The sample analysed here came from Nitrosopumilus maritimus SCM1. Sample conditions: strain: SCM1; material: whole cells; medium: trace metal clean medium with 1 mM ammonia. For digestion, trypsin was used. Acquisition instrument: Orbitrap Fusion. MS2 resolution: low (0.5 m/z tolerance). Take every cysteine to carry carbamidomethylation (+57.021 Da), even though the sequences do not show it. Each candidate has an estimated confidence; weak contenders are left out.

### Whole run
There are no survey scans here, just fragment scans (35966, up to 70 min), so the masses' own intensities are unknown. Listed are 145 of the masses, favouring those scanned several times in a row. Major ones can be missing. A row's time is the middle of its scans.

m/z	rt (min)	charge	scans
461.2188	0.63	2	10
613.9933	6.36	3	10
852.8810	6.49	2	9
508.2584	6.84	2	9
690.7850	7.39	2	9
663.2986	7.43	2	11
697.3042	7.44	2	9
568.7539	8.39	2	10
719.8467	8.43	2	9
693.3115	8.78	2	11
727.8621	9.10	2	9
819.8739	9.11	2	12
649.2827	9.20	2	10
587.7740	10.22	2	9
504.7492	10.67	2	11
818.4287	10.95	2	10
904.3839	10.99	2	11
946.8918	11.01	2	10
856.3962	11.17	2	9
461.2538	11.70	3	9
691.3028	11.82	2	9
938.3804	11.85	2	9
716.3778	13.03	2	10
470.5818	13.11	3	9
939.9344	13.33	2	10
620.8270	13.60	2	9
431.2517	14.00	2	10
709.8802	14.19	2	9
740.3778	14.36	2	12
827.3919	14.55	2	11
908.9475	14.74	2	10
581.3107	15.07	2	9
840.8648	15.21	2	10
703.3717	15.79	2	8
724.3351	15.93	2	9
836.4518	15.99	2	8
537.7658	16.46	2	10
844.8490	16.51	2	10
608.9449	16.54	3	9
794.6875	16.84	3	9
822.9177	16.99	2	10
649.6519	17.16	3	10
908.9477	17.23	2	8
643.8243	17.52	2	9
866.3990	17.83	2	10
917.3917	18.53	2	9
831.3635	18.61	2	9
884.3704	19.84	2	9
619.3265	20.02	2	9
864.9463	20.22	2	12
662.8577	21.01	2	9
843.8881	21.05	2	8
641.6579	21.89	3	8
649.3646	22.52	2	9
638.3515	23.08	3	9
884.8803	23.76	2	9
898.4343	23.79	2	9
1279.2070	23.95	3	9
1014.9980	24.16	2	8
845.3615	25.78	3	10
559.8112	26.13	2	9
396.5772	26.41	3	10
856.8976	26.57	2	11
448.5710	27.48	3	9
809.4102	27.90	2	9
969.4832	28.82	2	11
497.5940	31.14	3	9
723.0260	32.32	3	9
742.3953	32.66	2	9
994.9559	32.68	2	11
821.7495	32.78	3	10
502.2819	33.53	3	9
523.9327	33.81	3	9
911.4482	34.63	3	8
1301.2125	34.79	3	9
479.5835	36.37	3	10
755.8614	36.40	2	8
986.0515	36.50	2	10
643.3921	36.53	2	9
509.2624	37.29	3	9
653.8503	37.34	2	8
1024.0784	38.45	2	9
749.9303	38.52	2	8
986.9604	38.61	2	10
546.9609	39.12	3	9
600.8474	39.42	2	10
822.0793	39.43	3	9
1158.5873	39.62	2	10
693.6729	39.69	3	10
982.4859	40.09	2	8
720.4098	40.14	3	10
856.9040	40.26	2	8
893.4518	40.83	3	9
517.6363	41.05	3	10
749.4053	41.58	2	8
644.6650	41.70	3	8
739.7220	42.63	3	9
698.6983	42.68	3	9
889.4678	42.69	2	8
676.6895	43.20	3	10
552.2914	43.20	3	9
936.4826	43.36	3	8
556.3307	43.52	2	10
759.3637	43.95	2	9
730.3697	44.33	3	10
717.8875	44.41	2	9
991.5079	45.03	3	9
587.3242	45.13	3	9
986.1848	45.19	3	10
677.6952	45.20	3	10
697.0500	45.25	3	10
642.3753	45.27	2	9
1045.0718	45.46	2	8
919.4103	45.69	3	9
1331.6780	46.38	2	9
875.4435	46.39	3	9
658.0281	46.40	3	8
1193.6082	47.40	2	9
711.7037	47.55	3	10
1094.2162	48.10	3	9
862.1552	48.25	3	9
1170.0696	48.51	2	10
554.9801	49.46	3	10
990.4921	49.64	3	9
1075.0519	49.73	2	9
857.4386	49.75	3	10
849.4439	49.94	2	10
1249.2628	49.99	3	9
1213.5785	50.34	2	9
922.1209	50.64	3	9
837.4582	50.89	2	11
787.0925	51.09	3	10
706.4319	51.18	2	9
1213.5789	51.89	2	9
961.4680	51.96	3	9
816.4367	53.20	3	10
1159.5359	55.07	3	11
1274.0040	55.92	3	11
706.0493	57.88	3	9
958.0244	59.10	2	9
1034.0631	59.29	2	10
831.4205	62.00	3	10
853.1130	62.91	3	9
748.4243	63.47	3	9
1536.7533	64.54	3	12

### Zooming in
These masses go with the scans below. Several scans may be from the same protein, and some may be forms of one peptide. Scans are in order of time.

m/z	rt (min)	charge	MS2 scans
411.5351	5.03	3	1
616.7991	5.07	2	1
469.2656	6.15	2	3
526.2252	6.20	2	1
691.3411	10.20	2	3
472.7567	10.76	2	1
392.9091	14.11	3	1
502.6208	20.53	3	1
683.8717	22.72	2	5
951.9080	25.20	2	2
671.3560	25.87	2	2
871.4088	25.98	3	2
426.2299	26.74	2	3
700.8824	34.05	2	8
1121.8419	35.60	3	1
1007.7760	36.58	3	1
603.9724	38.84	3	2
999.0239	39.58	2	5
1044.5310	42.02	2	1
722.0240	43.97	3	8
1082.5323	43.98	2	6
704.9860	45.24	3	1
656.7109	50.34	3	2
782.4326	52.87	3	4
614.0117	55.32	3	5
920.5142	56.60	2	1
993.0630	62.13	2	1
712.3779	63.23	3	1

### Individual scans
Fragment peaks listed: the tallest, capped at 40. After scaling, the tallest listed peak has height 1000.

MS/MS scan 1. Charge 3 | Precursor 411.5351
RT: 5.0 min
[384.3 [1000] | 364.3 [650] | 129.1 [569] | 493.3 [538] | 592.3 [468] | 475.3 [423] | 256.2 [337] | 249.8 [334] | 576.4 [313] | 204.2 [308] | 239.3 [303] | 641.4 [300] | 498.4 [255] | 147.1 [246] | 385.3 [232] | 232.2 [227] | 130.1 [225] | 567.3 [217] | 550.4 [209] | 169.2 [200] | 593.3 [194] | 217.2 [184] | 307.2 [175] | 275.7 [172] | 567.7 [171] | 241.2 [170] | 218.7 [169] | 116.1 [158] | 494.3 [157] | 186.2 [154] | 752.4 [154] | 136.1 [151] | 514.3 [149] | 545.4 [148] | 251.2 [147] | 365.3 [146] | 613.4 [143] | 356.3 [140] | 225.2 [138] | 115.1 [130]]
Labelled peaks: 384.3 b3, 364.3 y3, 493.3 y4, 592.3 y5, 475.3 y4-18, 256.2 b2, 204.2 y2, 641.4 b5, 147.1 y1, 385.3 b3 M+1, 567.3 y9^2, 593.3 y5 M+1, 241.2 b4^2, 494.3 y4 M+1, 186.2 y2-18, 752.4 y6, 365.3 y3 M+1, 356.3 a3
Rank 1: VRQPCVECGK (99%)
Source protein: Uncharacterized protein (Nmar_1031, A9A3J5)

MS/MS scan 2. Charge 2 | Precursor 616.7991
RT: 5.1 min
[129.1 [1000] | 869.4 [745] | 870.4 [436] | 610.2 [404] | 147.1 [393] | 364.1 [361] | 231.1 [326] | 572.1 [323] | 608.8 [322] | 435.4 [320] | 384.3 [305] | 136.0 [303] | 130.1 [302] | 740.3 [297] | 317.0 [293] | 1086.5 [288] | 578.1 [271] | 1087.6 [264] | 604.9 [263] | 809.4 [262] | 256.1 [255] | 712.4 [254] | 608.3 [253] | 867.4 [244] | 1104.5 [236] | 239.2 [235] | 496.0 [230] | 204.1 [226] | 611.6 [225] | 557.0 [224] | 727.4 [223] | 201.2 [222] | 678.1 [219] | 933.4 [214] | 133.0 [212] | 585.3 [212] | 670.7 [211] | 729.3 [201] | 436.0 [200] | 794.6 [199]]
Same neutral mass as scan 1, at another charge and at about the same time. Shared peaks include that scan's b2, b3, y1, y2 and y3.
Labelled peaks: 129.1 y1-18, 869.4 b7, 870.4 b7 M+1, 147.1 y1, 364.1 y3, 435.4 b7^2, 384.3 b3, 740.3 b6, 1086.5 b9, 256.1 b2, 712.4 a6, 239.2 b2-17, 204.1 y2
Rank 1: VRQPCVECGK (99%)
Source protein: Uncharacterized protein (Nmar_1031, A9A3J5)

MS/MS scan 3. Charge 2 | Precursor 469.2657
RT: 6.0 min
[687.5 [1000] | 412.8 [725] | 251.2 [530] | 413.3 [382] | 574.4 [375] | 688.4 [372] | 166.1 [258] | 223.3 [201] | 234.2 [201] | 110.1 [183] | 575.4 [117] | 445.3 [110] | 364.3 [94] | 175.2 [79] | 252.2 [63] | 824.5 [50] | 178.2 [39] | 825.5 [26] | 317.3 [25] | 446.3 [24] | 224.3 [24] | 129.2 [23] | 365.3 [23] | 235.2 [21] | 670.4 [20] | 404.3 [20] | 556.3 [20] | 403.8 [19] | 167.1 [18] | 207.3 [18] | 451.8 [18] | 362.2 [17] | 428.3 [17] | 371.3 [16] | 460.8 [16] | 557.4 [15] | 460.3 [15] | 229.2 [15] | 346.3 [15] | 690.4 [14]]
Labelled peaks: 687.5 y6, 412.8 y7^2, 251.2 b2, 574.4 y5, 688.4 y6 M+1, 223.3 a2, 234.2 b2-17, 110.1 Imm-H, 575.4 y5 M+1, 445.3 y4, 364.3 b3, 175.2 y1, 824.5 y7, 825.5 y7 M+1, 317.3 y3, 446.3 y4 M+1, 365.3 b3 M+1, 670.4 y6-17
Rank 1: IHLEQAAR (99%)
Source protein: TATA-box-binding protein (tbp, A9A365)

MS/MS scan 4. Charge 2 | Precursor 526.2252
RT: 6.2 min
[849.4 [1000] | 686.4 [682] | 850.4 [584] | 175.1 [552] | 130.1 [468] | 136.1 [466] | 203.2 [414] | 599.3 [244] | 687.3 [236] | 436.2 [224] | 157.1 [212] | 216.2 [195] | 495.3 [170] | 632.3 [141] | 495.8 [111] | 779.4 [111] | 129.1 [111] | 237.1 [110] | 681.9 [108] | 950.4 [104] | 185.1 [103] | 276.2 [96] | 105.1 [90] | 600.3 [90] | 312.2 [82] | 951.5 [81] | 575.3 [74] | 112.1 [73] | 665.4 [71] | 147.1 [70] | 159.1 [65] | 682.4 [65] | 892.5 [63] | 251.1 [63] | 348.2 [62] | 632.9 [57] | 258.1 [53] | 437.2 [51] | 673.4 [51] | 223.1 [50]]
Labelled peaks: 849.4 y6, 686.4 y5, 850.4 y6 M+1, 175.1 a2, 130.1 y1-17, 136.1 Imm-Y, 203.2 b2, 599.3 y4, 687.3 y5 M+1, 436.2 y3, 129.1 y1-18, 950.4 y7, 185.1 b2-18, 276.2 y2, 600.3 y4 M+1, 951.5 y7 M+1, 147.1 y1, 348.2 b3-18, 258.1 y2-18, 437.2 y3 M+1
Rank 1: TTYSYCEK (99%)
Source protein: Uncharacterized protein (Nmar_1255, A9A1H2)

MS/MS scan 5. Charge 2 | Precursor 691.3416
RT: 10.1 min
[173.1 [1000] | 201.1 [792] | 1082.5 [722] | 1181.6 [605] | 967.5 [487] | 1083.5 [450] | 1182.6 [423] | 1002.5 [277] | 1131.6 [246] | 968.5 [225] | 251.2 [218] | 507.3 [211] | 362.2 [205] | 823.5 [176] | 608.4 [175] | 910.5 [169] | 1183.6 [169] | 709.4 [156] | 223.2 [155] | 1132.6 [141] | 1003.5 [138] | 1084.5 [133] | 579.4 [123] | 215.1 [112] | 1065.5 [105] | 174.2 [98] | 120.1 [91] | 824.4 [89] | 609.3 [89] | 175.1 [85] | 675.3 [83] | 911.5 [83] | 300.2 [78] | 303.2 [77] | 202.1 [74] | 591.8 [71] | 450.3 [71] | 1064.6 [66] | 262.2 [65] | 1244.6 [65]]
Labelled peaks: 173.1 a2, 201.1 b2, 1082.5 y10, 1181.6 y11, 967.5 y9, 1083.5 y10 M+1, 1182.6 y11 M+1, 968.5 y9 M+1, 507.3 y4, 823.5 y7, 608.4 y5, 910.5 y8, 709.4 y6, 1065.5 y10-17, 120.1 Imm-F, 824.4 y7 M+1, 609.3 y5 M+1, 175.1 y1, 911.5 y8 M+1, 300.2 b3, 303.2 y2, 450.3 y3, 1064.6 y10-18
Rank 1: TVVDGSNTTGFQR (99%)
Source protein: Glutamyl-tRNA(Gln) amidotransferase subunit E (gatE, A9A138)

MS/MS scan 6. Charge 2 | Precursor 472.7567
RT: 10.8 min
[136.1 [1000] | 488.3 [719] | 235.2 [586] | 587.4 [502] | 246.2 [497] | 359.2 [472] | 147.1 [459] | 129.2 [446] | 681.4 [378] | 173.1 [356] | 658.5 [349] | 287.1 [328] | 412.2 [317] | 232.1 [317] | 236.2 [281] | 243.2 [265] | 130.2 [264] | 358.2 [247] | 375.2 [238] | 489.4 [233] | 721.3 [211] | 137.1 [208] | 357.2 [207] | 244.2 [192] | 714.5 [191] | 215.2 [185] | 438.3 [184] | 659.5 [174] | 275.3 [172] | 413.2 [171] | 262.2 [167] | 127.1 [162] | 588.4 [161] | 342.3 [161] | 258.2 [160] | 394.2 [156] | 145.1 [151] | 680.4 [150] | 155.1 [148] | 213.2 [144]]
Labelled peaks: 488.3 y4, 587.4 y5, 246.2 y2, 147.1 y1, 129.2 y1-18, 173.1 b2, 658.5 y6, 287.1 b3, 358.2 b4, 375.2 y3, 489.4 y4 M+1, 357.2 y3-18, 659.5 y6 M+1, 588.4 y5 M+1, 145.1 a2, 155.1 b2-18
Rank 1: DGNAVIEVK (99%)
Source protein: Glutamyl-tRNA(Gln) amidotransferase subunit E (gatE, A9A138)

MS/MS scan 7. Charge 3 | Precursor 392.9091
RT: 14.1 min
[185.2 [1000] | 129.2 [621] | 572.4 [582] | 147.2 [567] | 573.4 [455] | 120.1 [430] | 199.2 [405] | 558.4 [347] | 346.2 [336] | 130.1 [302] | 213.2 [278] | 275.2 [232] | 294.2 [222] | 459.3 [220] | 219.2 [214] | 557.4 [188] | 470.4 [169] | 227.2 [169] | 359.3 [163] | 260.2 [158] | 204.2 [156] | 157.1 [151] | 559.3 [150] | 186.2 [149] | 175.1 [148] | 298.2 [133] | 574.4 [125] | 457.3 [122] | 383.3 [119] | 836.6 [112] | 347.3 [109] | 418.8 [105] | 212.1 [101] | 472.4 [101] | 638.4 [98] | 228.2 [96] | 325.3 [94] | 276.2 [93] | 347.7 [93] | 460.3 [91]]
Labelled peaks: 129.2 b2, 147.2 y1, 459.3 b10^2, 557.4 y5, 470.4 y4, 260.2 y2, 383.3 y7^2, 836.6 y8, 418.8 y8^2, 347.7 y6^2
Rank 1: AGVIAAHSPIIK (99%)
Source protein: Phosphoribosylformylglycinamidine synthase subunit PurQ (purQ, A9A5G4)

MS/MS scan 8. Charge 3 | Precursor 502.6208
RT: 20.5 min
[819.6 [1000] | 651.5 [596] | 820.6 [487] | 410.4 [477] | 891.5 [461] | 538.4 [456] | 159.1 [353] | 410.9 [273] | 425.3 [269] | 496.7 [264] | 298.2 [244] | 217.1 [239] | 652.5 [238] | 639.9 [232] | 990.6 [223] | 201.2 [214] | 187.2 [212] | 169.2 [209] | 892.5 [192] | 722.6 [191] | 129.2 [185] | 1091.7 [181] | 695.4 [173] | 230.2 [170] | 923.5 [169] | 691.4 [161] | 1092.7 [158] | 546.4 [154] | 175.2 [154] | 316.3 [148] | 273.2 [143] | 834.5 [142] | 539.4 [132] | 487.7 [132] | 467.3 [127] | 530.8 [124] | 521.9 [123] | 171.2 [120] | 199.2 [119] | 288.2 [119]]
Labelled peaks: 819.6 y7, 651.5 y5, 820.6 y7 M+1, 410.4 y7^2, 538.4 y4, 159.1 a2, 425.3 y3, 496.7 p-18^3, 298.2 b3-18, 652.5 y5 M+1, 990.6 y9, 187.2 b2, 169.2 b2-18, 722.6 y6, 1091.7 y10, 1092.7 y10 M+1, 546.4 y10^2, 175.2 y1, 316.3 b3, 539.4 y4 M+1, 467.3 y8^2, 288.2 y2
Rank 1: VSEVTGNPAIIHIR (99%)
Source protein: Uncharacterized protein (Nmar_1255, A9A1H2)

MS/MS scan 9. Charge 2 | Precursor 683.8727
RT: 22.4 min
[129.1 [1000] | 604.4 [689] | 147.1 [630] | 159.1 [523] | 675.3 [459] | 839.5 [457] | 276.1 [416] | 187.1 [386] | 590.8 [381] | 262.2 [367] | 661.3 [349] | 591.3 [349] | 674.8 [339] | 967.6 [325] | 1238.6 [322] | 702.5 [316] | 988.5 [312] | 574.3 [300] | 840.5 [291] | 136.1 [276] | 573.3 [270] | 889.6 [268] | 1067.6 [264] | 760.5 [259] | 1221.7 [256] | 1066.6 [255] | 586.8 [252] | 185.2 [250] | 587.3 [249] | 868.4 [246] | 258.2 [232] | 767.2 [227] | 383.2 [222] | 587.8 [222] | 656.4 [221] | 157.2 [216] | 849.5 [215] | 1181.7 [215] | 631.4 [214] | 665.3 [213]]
Labelled peaks: 129.1 y1-18, 147.1 y1, 159.1 a2, 675.3 p-18^2, 839.5 y7, 276.1 y2, 187.1 b2, 590.8 y10^2, 702.5 y6, 840.5 y7 M+1, 1066.6 y9, 258.2 y2-18, 849.5 b8, 631.4 y5, 665.3 b6
Rank 1: SVNNLHALLEEK (99%)
Source protein: TATA-box-binding protein (tbp, A9A365)

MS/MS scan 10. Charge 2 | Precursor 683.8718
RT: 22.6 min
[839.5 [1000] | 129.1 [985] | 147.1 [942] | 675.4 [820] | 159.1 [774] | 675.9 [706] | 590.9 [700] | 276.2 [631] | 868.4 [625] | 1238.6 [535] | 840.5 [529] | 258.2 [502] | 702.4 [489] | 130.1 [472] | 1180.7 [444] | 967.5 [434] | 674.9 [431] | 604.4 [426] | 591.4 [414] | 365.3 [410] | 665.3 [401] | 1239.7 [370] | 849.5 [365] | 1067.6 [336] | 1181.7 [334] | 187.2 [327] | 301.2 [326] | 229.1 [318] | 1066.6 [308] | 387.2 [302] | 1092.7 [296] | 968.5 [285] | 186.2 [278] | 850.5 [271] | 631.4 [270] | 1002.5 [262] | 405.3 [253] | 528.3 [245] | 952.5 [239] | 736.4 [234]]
Same precursor as scan 9 and at about the same time. Recurring here: that scan's b8, y1, y2, y5, y6, y7, y9 and y10^2.
Labelled peaks: 839.5 y7, 129.1 y1-18, 147.1 y1, 159.1 a2, 590.9 y10^2, 276.2 y2, 840.5 y7 M+1, 702.4 y6, 1180.7 y10, 674.9 p-18^2, 665.3 b6, 849.5 b8, 1181.7 y10 M+1, 187.2 b2, 301.2 b3, 1066.6 y9, 387.2 a4 or y3-18, 631.4 y5, 405.3 y3, 528.3 b5, 952.5 y8, 736.4 b7
Rank 1: SVNNLHALLEEK (99%)
Source protein: TATA-box-binding protein (tbp, A9A365)

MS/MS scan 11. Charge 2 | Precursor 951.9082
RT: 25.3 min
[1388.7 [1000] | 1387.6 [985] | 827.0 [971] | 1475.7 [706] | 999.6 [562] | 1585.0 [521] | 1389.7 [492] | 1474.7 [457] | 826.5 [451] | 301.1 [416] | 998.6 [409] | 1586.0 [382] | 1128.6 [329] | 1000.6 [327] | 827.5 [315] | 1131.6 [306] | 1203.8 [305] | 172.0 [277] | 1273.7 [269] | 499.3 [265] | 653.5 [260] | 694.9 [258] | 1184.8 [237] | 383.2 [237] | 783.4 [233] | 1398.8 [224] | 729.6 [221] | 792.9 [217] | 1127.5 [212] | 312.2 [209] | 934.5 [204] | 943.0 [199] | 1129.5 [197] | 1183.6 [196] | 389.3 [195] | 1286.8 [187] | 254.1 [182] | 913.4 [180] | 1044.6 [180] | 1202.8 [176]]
Labelled peaks: 1388.7 y11 M+1, 1387.6 y11, 1474.7 y12, 301.1 b3, 172.0 b2, 499.3 b5-17, 792.9 y13-18^2, 1127.5 y9, 943.0 p-18^2, 389.3 y3
Rank 1: GNEQSPYNTCMMTELK (90%)
Source protein: Uncharacterized protein (Nmar_1061, A9A4H9)

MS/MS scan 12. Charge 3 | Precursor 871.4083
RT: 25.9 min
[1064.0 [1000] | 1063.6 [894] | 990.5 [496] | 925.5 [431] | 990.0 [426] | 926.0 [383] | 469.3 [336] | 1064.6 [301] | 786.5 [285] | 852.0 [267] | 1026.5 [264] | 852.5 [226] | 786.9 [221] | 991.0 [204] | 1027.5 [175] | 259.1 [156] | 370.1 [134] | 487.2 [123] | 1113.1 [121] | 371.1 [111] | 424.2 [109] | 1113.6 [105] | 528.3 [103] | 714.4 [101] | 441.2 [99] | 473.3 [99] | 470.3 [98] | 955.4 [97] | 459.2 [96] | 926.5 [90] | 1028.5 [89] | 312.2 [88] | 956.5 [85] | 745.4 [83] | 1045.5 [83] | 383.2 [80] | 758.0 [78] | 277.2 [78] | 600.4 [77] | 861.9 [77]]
Labelled peaks: 1063.6 y19^2, 925.5 y17^2, 990.0 y18^2, 469.3 b5-18, 786.5 y15^2, 852.0 y16^2, 370.1 b4-18, 487.2 b5, 1113.1 y20^2, 714.4 y13^2, 470.3 b5-18 M+1, 459.2 a5, 745.4 b7-18, 758.0 y14^2
Rank 1: EGSNVFEFMGSSSSSERPTQHIAK (90%)
Source protein: Ornithine cyclodeaminase (Nmar_0863, A9A1C4)

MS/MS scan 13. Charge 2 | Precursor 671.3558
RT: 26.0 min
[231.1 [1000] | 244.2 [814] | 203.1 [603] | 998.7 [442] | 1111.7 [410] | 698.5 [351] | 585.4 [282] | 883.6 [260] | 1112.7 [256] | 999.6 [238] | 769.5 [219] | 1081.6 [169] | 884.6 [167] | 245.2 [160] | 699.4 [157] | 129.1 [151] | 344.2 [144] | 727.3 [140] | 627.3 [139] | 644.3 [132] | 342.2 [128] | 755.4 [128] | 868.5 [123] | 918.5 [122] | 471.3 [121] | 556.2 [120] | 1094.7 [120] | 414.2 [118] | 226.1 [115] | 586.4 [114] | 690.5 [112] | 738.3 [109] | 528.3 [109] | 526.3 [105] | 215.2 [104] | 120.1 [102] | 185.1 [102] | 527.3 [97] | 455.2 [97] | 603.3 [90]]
Labelled peaks: 231.1 b2, 244.2 y2, 203.1 a2, 998.7 y9, 1111.7 y10, 698.5 y6, 585.4 y5, 883.6 y8, 1112.7 y10 M+1, 999.6 y9 M+1, 769.5 y7, 1081.6 b10-17, 884.6 y8 M+1, 699.4 y6 M+1, 129.1 y1-18, 344.2 b3, 627.3 b6-17, 644.3 b6, 471.3 y4, 556.2 b5-17, 1094.7 y10-17, 226.1 y2-18, 586.4 y5 M+1
Rank 1: TELDNAINNIPK (99%)
Source protein: Glutamyl-tRNA(Gln) amidotransferase subunit E (gatE, A9A138)

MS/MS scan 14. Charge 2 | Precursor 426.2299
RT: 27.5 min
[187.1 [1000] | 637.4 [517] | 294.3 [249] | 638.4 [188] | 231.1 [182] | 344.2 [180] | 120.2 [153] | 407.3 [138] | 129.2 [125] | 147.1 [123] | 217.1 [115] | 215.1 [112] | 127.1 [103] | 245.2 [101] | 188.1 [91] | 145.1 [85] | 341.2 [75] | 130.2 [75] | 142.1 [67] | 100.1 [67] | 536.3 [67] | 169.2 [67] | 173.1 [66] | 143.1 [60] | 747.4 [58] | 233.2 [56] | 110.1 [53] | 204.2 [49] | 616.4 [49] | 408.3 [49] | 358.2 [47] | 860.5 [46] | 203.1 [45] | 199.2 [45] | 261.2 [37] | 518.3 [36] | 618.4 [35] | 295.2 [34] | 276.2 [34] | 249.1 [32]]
Labelled peaks: 187.1 a2, 637.4 y5, 294.3 y2, 638.4 y5 M+1, 120.2 Imm-F, 407.3 y3, 129.2 y1-18, 147.1 y1, 215.1 b2, 536.3 y4, 408.3 y3 M+1, 518.3 y4-18, 276.2 y2-18
Rank 1: DVTELFK (99%)
Source protein: Glutamyl-tRNA(Gln) amidotransferase subunit E (gatE, A9A138)

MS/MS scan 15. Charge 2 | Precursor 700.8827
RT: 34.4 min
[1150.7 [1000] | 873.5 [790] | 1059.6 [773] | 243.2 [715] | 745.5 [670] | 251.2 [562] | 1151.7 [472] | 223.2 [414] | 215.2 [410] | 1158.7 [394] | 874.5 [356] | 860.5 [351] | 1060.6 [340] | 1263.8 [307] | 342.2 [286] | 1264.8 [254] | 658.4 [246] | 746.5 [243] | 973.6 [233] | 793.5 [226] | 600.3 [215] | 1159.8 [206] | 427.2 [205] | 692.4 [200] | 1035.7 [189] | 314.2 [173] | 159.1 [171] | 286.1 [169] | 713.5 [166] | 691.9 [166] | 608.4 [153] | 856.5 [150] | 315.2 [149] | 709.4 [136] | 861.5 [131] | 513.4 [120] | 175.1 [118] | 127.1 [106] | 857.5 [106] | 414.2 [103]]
Labelled peaks: 873.5 y8, 1059.6 y9, 243.2 b2, 745.5 y7, 215.2 a2, 1158.7 y10, 874.5 y8 M+1, 1060.6 y9 M+1, 342.2 b3, 658.4 y6, 746.5 y7 M+1, 1159.8 y10 M+1, 314.2 a3, 159.1 Imm-W, 691.9 p-18^2, 856.5 y8-17, 175.1 y1, 857.5 y8-17 M+1
Rank 1: IEVWQSGELLAR (90%); alternatively HLDEILQTIYR (5%)
The evidence is split between these peptides.
Source protein: Peptidase (Nmar_1648, A9A1M9)

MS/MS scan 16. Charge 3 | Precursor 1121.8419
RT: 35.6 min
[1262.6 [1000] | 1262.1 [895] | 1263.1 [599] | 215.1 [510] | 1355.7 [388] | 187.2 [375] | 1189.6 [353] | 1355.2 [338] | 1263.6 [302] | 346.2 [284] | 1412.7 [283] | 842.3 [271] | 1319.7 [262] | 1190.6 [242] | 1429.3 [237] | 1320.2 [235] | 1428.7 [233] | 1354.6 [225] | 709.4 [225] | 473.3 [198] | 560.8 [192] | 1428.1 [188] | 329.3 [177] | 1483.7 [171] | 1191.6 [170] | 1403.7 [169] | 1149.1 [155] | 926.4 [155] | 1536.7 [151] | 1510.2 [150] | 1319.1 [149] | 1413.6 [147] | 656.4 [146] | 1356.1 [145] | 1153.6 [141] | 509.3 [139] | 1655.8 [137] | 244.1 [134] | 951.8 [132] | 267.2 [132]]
Labelled peaks: 1262.1 y22^2, 215.1 b2, 187.2 a2, 346.2 b3, 1354.6 y24^2, 709.4 b6-18, 560.8 y10^2, 1428.1 y25^2, 1149.1 y20^2, 926.4 y8, 1319.1 y23^2, 656.4 b5, 509.3 b4
Rank 1: TIMYFANPESSCLVEQDEEPPHELDVDAK (90%)
Source protein: Glutamyl-tRNA(Gln) amidotransferase subunit E (gatE, A9A138)

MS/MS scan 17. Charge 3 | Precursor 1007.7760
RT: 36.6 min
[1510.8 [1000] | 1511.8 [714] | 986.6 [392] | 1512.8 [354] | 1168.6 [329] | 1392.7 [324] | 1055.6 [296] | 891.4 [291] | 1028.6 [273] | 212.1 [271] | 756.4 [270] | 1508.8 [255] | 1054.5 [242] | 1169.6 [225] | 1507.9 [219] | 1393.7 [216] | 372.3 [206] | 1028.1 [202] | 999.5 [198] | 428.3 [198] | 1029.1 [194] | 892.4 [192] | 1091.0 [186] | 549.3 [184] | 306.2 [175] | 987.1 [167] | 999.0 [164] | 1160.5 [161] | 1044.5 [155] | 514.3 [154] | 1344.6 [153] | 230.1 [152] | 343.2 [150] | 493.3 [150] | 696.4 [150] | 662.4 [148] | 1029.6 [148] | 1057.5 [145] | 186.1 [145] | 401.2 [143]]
Labelled peaks: none made
Rank 1: unknown

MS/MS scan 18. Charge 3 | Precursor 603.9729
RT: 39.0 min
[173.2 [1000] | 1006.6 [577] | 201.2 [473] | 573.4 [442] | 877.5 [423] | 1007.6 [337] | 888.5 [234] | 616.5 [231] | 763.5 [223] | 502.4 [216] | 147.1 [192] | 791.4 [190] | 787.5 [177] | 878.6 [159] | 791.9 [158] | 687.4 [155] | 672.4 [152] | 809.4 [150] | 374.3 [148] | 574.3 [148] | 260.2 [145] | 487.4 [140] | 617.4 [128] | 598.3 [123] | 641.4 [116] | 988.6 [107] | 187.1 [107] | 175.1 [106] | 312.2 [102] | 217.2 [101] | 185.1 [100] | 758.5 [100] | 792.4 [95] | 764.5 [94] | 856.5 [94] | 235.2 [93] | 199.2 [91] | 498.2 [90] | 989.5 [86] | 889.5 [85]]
Labelled peaks: 573.4 y5, 888.5 y8, 502.4 y4, 791.4 b8-18, 787.5 y7, 672.4 y6, 809.4 b8, 374.3 y3, 574.3 y5 M+1, 260.2 a3, 598.3 p-18^3, 175.1 y1, 498.2 b5, 889.5 y8 M+1
Rank 1: DDGPLPDVITDVAQAQR (99%)
Source protein: Ornithine cyclodeaminase (Nmar_0863, A9A1C4)

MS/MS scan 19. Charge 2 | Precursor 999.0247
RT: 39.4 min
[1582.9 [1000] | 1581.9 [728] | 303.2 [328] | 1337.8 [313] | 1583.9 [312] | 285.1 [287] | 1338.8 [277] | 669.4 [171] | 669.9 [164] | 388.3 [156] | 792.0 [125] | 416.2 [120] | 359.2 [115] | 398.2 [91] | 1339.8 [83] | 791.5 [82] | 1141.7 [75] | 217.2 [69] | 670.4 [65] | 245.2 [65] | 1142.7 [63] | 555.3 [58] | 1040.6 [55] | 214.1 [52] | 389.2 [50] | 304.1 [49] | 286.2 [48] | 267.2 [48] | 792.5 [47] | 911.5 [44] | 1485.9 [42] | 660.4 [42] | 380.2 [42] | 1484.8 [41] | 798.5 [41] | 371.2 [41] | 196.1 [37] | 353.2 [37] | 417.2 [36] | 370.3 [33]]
Labelled peaks: 1581.9 y14, 303.2 b4, 1337.8 y12, 285.1 b4-18, 1338.8 y12 M+1, 669.4 y6, 388.3 a5, 416.2 b5, 359.2 y3, 398.2 b5-18, 791.5 y14^2, 1141.7 y10, 245.2 y2-17, 1142.7 y10 M+1, 555.3 y5, 1040.6 y9, 214.1 b3-18, 911.5 y8, 1485.9 y13 M+1, 660.4 b7, 1484.8 y13, 798.5 y7, 417.2 b5 M+1
Rank 1: GSSAIPFPVTELENPVPSR (99%)
Source protein: Uncharacterized protein (Nmar_1255, A9A1H2)

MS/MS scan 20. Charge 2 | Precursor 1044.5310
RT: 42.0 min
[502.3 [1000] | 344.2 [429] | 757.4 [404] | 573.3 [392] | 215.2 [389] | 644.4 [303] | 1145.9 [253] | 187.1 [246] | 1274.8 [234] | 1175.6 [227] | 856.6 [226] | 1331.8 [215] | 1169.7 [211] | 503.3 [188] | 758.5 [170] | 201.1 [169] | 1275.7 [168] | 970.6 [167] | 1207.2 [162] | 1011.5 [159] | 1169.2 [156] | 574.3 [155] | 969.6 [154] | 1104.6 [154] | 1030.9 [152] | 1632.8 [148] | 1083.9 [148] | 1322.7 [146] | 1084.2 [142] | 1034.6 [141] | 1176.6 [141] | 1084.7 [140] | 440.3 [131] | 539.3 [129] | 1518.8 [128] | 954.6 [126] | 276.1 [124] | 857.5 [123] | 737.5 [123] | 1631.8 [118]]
Labelled peaks: 502.3 y4, 344.2 b3, 757.4 y7, 573.3 y5, 215.2 b2, 644.4 y6, 187.1 a2, 856.6 y8, 1331.8 b12, 503.3 y4 M+1, 758.5 y7 M+1, 574.3 y5 M+1, 969.6 y9, 1632.8 y15 M+1, 440.3 b4-17, 276.1 y2, 857.5 y8 M+1, 1631.8 y15
Rank 1: TLEINDNDGFLVLAAPEEK (99%)
Source protein: Glutamyl-tRNA(Gln) amidotransferase subunit E (gatE, A9A138)

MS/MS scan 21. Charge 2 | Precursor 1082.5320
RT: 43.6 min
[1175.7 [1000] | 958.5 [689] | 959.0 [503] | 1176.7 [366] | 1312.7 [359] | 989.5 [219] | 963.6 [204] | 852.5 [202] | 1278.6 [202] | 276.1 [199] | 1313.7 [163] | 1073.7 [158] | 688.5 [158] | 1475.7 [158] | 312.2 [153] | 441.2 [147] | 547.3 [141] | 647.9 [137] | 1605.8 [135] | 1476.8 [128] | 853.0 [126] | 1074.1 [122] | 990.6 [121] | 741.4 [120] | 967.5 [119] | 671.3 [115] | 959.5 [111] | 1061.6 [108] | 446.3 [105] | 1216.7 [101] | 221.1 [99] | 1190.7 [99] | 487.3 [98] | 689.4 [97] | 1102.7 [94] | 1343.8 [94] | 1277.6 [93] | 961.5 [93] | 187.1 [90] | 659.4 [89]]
Labelled peaks: 1175.7 y10, 958.5 y16^2, 1176.7 y10 M+1, 1312.7 y11, 989.5 b8, 963.6 y8, 852.5 b7 or y14^2, 1313.7 y11 M+1, 1073.7 p-18^2, 688.5 y6, 1475.7 y12, 647.9 y11-18^2, 990.6 b8 M+1, 671.3 b6-18, 1061.6 y9-17, 221.1 a2, 689.4 b6, 961.5 a8
Rank 1: TFPDVEYHPDQFPGLVFR (90%)
Source protein: TATA-box-binding protein (tbp, A9A365)

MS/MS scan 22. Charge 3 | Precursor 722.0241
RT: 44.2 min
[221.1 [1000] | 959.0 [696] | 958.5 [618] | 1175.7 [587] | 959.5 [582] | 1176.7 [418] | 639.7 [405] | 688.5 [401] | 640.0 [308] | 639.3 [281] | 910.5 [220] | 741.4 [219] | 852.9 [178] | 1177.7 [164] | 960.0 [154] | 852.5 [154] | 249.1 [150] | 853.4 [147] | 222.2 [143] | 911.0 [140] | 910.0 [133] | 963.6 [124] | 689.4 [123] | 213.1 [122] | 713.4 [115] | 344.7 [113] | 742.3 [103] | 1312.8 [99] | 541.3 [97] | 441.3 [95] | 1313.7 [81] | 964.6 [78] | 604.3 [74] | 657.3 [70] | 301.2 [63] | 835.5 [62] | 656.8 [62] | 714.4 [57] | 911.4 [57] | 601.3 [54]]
The same neutral mass as scan 21, in a different charge state. Shared peaks include scan 21's y6, y8, y10, y11 and y16^2.
Labelled peaks: 221.1 a2, 958.5 y16^2, 1175.7 y10, 1176.7 y10 M+1, 639.7 y16^3, 688.5 y6, 852.5 b7 or y14^2, 249.1 b2, 910.0 y15^2, 963.6 y8, 344.7 y6^2, 1312.8 y11, 1313.7 y11 M+1, 964.6 y8 M+1, 835.5 y7, 601.3 b10^2
Rank 1: TFPDVEYHPDQFPGLVFR (90%)
Source protein: TATA-box-binding protein (tbp, A9A365)

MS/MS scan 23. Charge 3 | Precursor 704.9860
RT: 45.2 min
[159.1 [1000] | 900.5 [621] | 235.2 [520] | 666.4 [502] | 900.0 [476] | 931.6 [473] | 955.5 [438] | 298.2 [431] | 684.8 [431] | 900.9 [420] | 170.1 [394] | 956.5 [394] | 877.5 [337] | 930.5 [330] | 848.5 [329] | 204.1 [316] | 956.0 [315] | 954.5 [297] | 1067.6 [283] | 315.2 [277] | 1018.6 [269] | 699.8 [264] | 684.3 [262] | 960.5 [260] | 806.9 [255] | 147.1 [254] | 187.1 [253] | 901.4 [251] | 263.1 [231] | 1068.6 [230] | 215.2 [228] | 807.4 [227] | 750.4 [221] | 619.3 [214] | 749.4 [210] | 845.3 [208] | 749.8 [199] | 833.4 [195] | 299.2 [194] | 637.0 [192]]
Labelled peaks: 159.1 Imm-W, 666.4 y5, 900.0 y14^2, 298.2 b2-17, 954.5 y7, 1067.6 y8, 315.2 b2, 806.9 y13^2, 147.1 y1, 1068.6 y8 M+1, 619.3 y10^2, 749.4 y12^2
Rank 1: WQWDMEGLLCKPCFDK (99%)
Source protein: Uncharacterized protein (Nmar_1031, A9A3J5)

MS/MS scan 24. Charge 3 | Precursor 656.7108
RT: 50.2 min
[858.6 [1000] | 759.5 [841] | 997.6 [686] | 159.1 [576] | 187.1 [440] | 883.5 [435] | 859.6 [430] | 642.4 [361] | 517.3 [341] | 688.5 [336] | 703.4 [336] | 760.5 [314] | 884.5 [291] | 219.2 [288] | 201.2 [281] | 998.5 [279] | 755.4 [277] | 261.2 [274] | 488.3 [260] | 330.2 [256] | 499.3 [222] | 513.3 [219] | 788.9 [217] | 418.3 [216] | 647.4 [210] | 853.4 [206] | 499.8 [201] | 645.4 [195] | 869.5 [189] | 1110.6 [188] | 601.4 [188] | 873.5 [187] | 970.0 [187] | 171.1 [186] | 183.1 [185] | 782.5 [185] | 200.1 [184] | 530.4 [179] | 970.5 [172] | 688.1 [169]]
Labelled peaks: 858.6 y9, 759.5 y8, 997.6 b9, 187.1 y2-17, 883.5 b8, 859.6 y9 M+1, 642.4 b6, 688.5 y7, 760.5 y8 M+1, 884.5 b8 M+1, 998.5 b9 M+1, 755.4 b7, 261.2 y3, 488.3 y5, 499.3 b9^2, 513.3 b5, 788.9 b15-18^2, 1110.6 b10, 601.4 y6
Rank 1: KDAVVEIQNIVASINLGGK (99%)
Source protein: TATA-box-binding protein (tbp, A9A365)

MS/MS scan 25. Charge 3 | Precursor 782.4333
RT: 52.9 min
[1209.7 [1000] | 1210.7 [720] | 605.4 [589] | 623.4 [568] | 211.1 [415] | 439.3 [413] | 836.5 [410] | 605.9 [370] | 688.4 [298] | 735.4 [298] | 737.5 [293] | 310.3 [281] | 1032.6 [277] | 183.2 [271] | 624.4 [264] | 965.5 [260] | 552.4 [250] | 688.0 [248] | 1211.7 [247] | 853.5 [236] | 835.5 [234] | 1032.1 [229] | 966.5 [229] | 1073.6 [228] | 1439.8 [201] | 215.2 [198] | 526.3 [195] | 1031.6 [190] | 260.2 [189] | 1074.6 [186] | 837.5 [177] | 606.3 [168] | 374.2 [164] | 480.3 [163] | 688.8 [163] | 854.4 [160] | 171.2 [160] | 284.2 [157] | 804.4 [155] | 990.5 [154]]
Labelled peaks: 1209.7 y10, 1210.7 y10 M+1, 605.4 y10^2, 623.4 y5, 836.5 y7, 688.4 y18^3, 737.5 y6, 624.4 y5 M+1, 965.5 y8, 835.5 b8, 1439.8 y12, 526.3 y4, 1031.6 y18^2, 260.2 y2, 837.5 y7 M+1, 171.2 b2, 284.2 b3
Rank 1: LGIPLVEIATEPFEVNPHEIK (99%)
Source protein: Glutamyl-tRNA(Gln) amidotransferase subunit E (gatE, A9A138)

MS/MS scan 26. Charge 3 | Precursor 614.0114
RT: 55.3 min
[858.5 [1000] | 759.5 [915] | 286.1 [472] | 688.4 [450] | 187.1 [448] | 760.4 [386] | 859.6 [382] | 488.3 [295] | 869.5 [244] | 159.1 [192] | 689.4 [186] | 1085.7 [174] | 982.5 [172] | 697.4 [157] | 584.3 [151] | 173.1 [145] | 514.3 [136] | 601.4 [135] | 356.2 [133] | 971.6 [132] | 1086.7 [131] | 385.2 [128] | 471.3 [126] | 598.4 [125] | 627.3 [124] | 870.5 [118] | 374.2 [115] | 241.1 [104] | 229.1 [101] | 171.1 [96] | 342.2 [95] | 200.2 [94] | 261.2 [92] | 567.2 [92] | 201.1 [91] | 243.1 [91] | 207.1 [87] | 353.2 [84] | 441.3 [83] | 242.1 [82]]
Against scan 24, this peptide measures about 128.10 Da lighter. Shared peaks include that scan's y3, y5, y6, y7, y8 and y9. Moved by the same mass: scan 24's b5 to 385.2 (b4 here), b6 to 514.3 (b5 here), b7 to 627.3 (b6 here), b9 to 869.5 (b8 here), b10 to 982.5 (b9 here).
Labelled peaks: 858.5 y9, 759.5 y8, 286.1 b3, 688.4 y7, 187.1 b2, 760.4 y8 M+1, 859.6 y9 M+1, 488.3 y5, 869.5 b8, 159.1 a2, 689.4 y7 M+1, 1085.7 y11, 982.5 b9, 584.3 y6-17, 514.3 b5, 601.4 y6, 356.2 y4-18, 971.6 y10, 1086.7 y11 M+1, 385.2 b4, 471.3 y5-17, 598.4 y12-18^2, 627.3 b6, 870.5 b8 M+1, 374.2 y4, 261.2 y3, 243.1 y3-18
Rank 1: DAVVEIQNIVASINLGGK (99%)
Source protein: TATA-box-binding protein (tbp, A9A365)

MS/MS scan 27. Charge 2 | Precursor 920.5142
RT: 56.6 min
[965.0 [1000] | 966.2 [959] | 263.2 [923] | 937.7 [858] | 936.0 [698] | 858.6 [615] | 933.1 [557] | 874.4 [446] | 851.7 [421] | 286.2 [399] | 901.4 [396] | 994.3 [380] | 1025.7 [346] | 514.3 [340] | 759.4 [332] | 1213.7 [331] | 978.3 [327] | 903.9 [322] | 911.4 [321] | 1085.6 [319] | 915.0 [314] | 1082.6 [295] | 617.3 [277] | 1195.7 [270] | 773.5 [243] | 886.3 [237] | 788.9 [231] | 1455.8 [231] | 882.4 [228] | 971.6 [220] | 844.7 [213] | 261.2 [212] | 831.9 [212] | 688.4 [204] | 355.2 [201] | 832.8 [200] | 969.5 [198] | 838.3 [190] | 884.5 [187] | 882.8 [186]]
The same neutral mass as scan 26, at another charge. The peaks in common include scan 26's b3, b5, y3, y7, y8, y9, y10 and y11.
Labelled peaks: 858.6 y9, 286.2 b3, 514.3 b5, 759.4 y8, 1213.7 y12, 911.4 p-18^2, 1085.6 y11, 1195.7 y12-18, 1455.8 y14, 971.6 y10, 261.2 y3, 688.4 y7
Rank 1: DAVVEIQNIVASINLGGK (99%)
Source protein: TATA-box-binding protein (tbp, A9A365)

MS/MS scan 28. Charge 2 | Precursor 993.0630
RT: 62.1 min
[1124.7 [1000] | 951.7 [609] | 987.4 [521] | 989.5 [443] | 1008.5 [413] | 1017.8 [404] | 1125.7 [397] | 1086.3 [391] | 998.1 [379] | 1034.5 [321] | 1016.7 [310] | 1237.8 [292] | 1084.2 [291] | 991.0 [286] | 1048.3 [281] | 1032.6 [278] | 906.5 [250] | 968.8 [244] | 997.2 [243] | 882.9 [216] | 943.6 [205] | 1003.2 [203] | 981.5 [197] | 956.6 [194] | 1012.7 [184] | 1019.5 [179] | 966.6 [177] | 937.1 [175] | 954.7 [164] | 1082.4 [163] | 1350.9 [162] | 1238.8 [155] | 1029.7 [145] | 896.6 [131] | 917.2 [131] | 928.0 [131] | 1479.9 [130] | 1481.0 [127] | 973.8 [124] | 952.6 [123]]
Labelled peaks: 1124.7 y10, 1125.7 y10 M+1, 1237.8 y11, 1350.9 y12, 1238.8 y11 M+1, 896.6 y8-18, 1479.9 y13, 1481.0 y13 M+1
Rank 1: FESAAEIIPIMSLVVIPR (60%)
Source protein: Polysaccharide biosynthesis protein (Nmar_0119, A9A158), if the peptide is right

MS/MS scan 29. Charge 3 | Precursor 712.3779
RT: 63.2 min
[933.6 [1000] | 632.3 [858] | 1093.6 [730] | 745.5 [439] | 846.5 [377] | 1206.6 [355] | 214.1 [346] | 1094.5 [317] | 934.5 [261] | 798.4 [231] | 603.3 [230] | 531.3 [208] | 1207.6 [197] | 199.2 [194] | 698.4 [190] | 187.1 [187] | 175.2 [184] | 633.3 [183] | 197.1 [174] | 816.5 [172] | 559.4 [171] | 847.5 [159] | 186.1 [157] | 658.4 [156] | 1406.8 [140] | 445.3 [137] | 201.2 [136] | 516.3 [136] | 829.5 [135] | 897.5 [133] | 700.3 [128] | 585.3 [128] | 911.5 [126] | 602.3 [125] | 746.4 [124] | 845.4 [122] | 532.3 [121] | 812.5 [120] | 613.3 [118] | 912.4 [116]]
Labelled peaks: 933.6 y8, 632.3 y5, 1093.6 y9, 745.5 y6, 846.5 y7, 1206.6 y10, 214.1 b2, 1094.5 y9 M+1, 934.5 y8 M+1, 798.4 b8-18, 531.3 y4, 1207.6 y10 M+1, 175.2 y1, 633.3 y5 M+1, 197.1 b2-17, 816.5 b8, 559.4 b5, 847.5 y7 M+1, 186.1 a2, 658.4 b6, 1406.8 y12, 829.5 y7-17, 911.5 b9-18, 746.4 y6 M+1
Rank 1: VNPTFVASILCSTITNLER (99%)
Source protein: Glutamyl-tRNA(Gln) amidotransferase subunit E (gatE, A9A138)

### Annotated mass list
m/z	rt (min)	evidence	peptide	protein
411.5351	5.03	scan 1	VRQPCVECGK	Uncharacterized protein (A9A3J5)
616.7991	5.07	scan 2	VRQPCVECGK	Uncharacterized protein (A9A3J5)
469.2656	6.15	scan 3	IHLEQAAR	tbp
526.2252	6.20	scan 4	TTYSYCEK	Uncharacterized protein (A9A1H2)
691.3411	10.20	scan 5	TVVDGSNTTGFQR	gatE
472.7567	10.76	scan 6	DGNAVIEVK	gatE
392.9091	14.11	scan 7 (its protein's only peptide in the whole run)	AGVIAAHSPIIK	purQ (rests on one peptide)
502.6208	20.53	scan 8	VSEVTGNPAIIHIR	Uncharacterized protein (A9A1H2)
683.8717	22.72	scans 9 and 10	SVNNLHALLEEK	tbp
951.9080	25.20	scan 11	GNEQSPYNTCMMTELK	Uncharacterized protein (A9A4H9)
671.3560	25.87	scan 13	TELDNAINNIPK	gatE
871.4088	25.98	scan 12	EGSNVFEFMGSSSSSERPTQHIAK	Ornithine cyclodeaminase (A9A1C4)
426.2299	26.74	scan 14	DVTELFK	gatE
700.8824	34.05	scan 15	IEVWQSGELLAR	Peptidase (A9A1M9)
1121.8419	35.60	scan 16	TIMYFANPESSCLVEQDEEPPHELDVDAK	gatE
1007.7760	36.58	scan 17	unlabelled	-
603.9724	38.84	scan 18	DDGPLPDVITDVAQAQR	Ornithine cyclodeaminase (A9A1C4)
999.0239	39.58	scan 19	GSSAIPFPVTELENPVPSR	Uncharacterized protein (A9A1H2)
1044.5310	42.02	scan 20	TLEINDNDGFLVLAAPEEK	gatE
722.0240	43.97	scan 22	TFPDVEYHPDQFPGLVFR	tbp
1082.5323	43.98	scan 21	TFPDVEYHPDQFPGLVFR	tbp
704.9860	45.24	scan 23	WQWDMEGLLCKPCFDK	Uncharacterized protein (A9A3J5)
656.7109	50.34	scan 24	KDAVVEIQNIVASINLGGK	tbp
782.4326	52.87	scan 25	LGIPLVEIATEPFEVNPHEIK	gatE
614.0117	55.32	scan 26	DAVVEIQNIVASINLGGK	tbp
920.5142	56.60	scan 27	DAVVEIQNIVASINLGGK	tbp
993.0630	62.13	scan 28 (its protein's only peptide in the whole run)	FESAAEIIPIMSLVVIPR (uncertain)	Polysaccharide biosynthesis protein (A9A158), if the peptide is right (rests on one peptide)
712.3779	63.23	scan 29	VNPTFVASILCSTITNLER	gatE

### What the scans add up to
- Scans 1, 2 and 23: 2 peptides of Uncharacterized protein (Nmar_1031, A9A3J5). These scans cover residues 51-60 and 72-87 of its 136 residues.
- Scans 3, 9, 10, 21, 22, 24, 26 and 27: 5 peptides of TATA-box-binding protein (tbp, A9A365). These scans cover residues 31-48, 95-121 and 169-180 of its 186 residues.
- Scans 4, 8 and 19: 3 peptides of Uncharacterized protein (Nmar_1255, A9A1H2). These scans cover residues 35-42, 49-62 and 68-86 of its 219 residues.
- Scans 5, 6, 13, 14, 16, 20, 25 and 29: 8 peptides of Glutamyl-tRNA(Gln) amidotransferase subunit E (gatE, A9A138). These scans cover residues 70-98, 122-134, 180-200, 233-241, 284-290, 367-385, 444-455 and 496-514 of its 634 residues.
- Scans 12 and 18: 2 peptides of Ornithine cyclodeaminase (Nmar_0863, A9A1C4). These scans cover residues 164-187 and 314-330 of its 407 residues.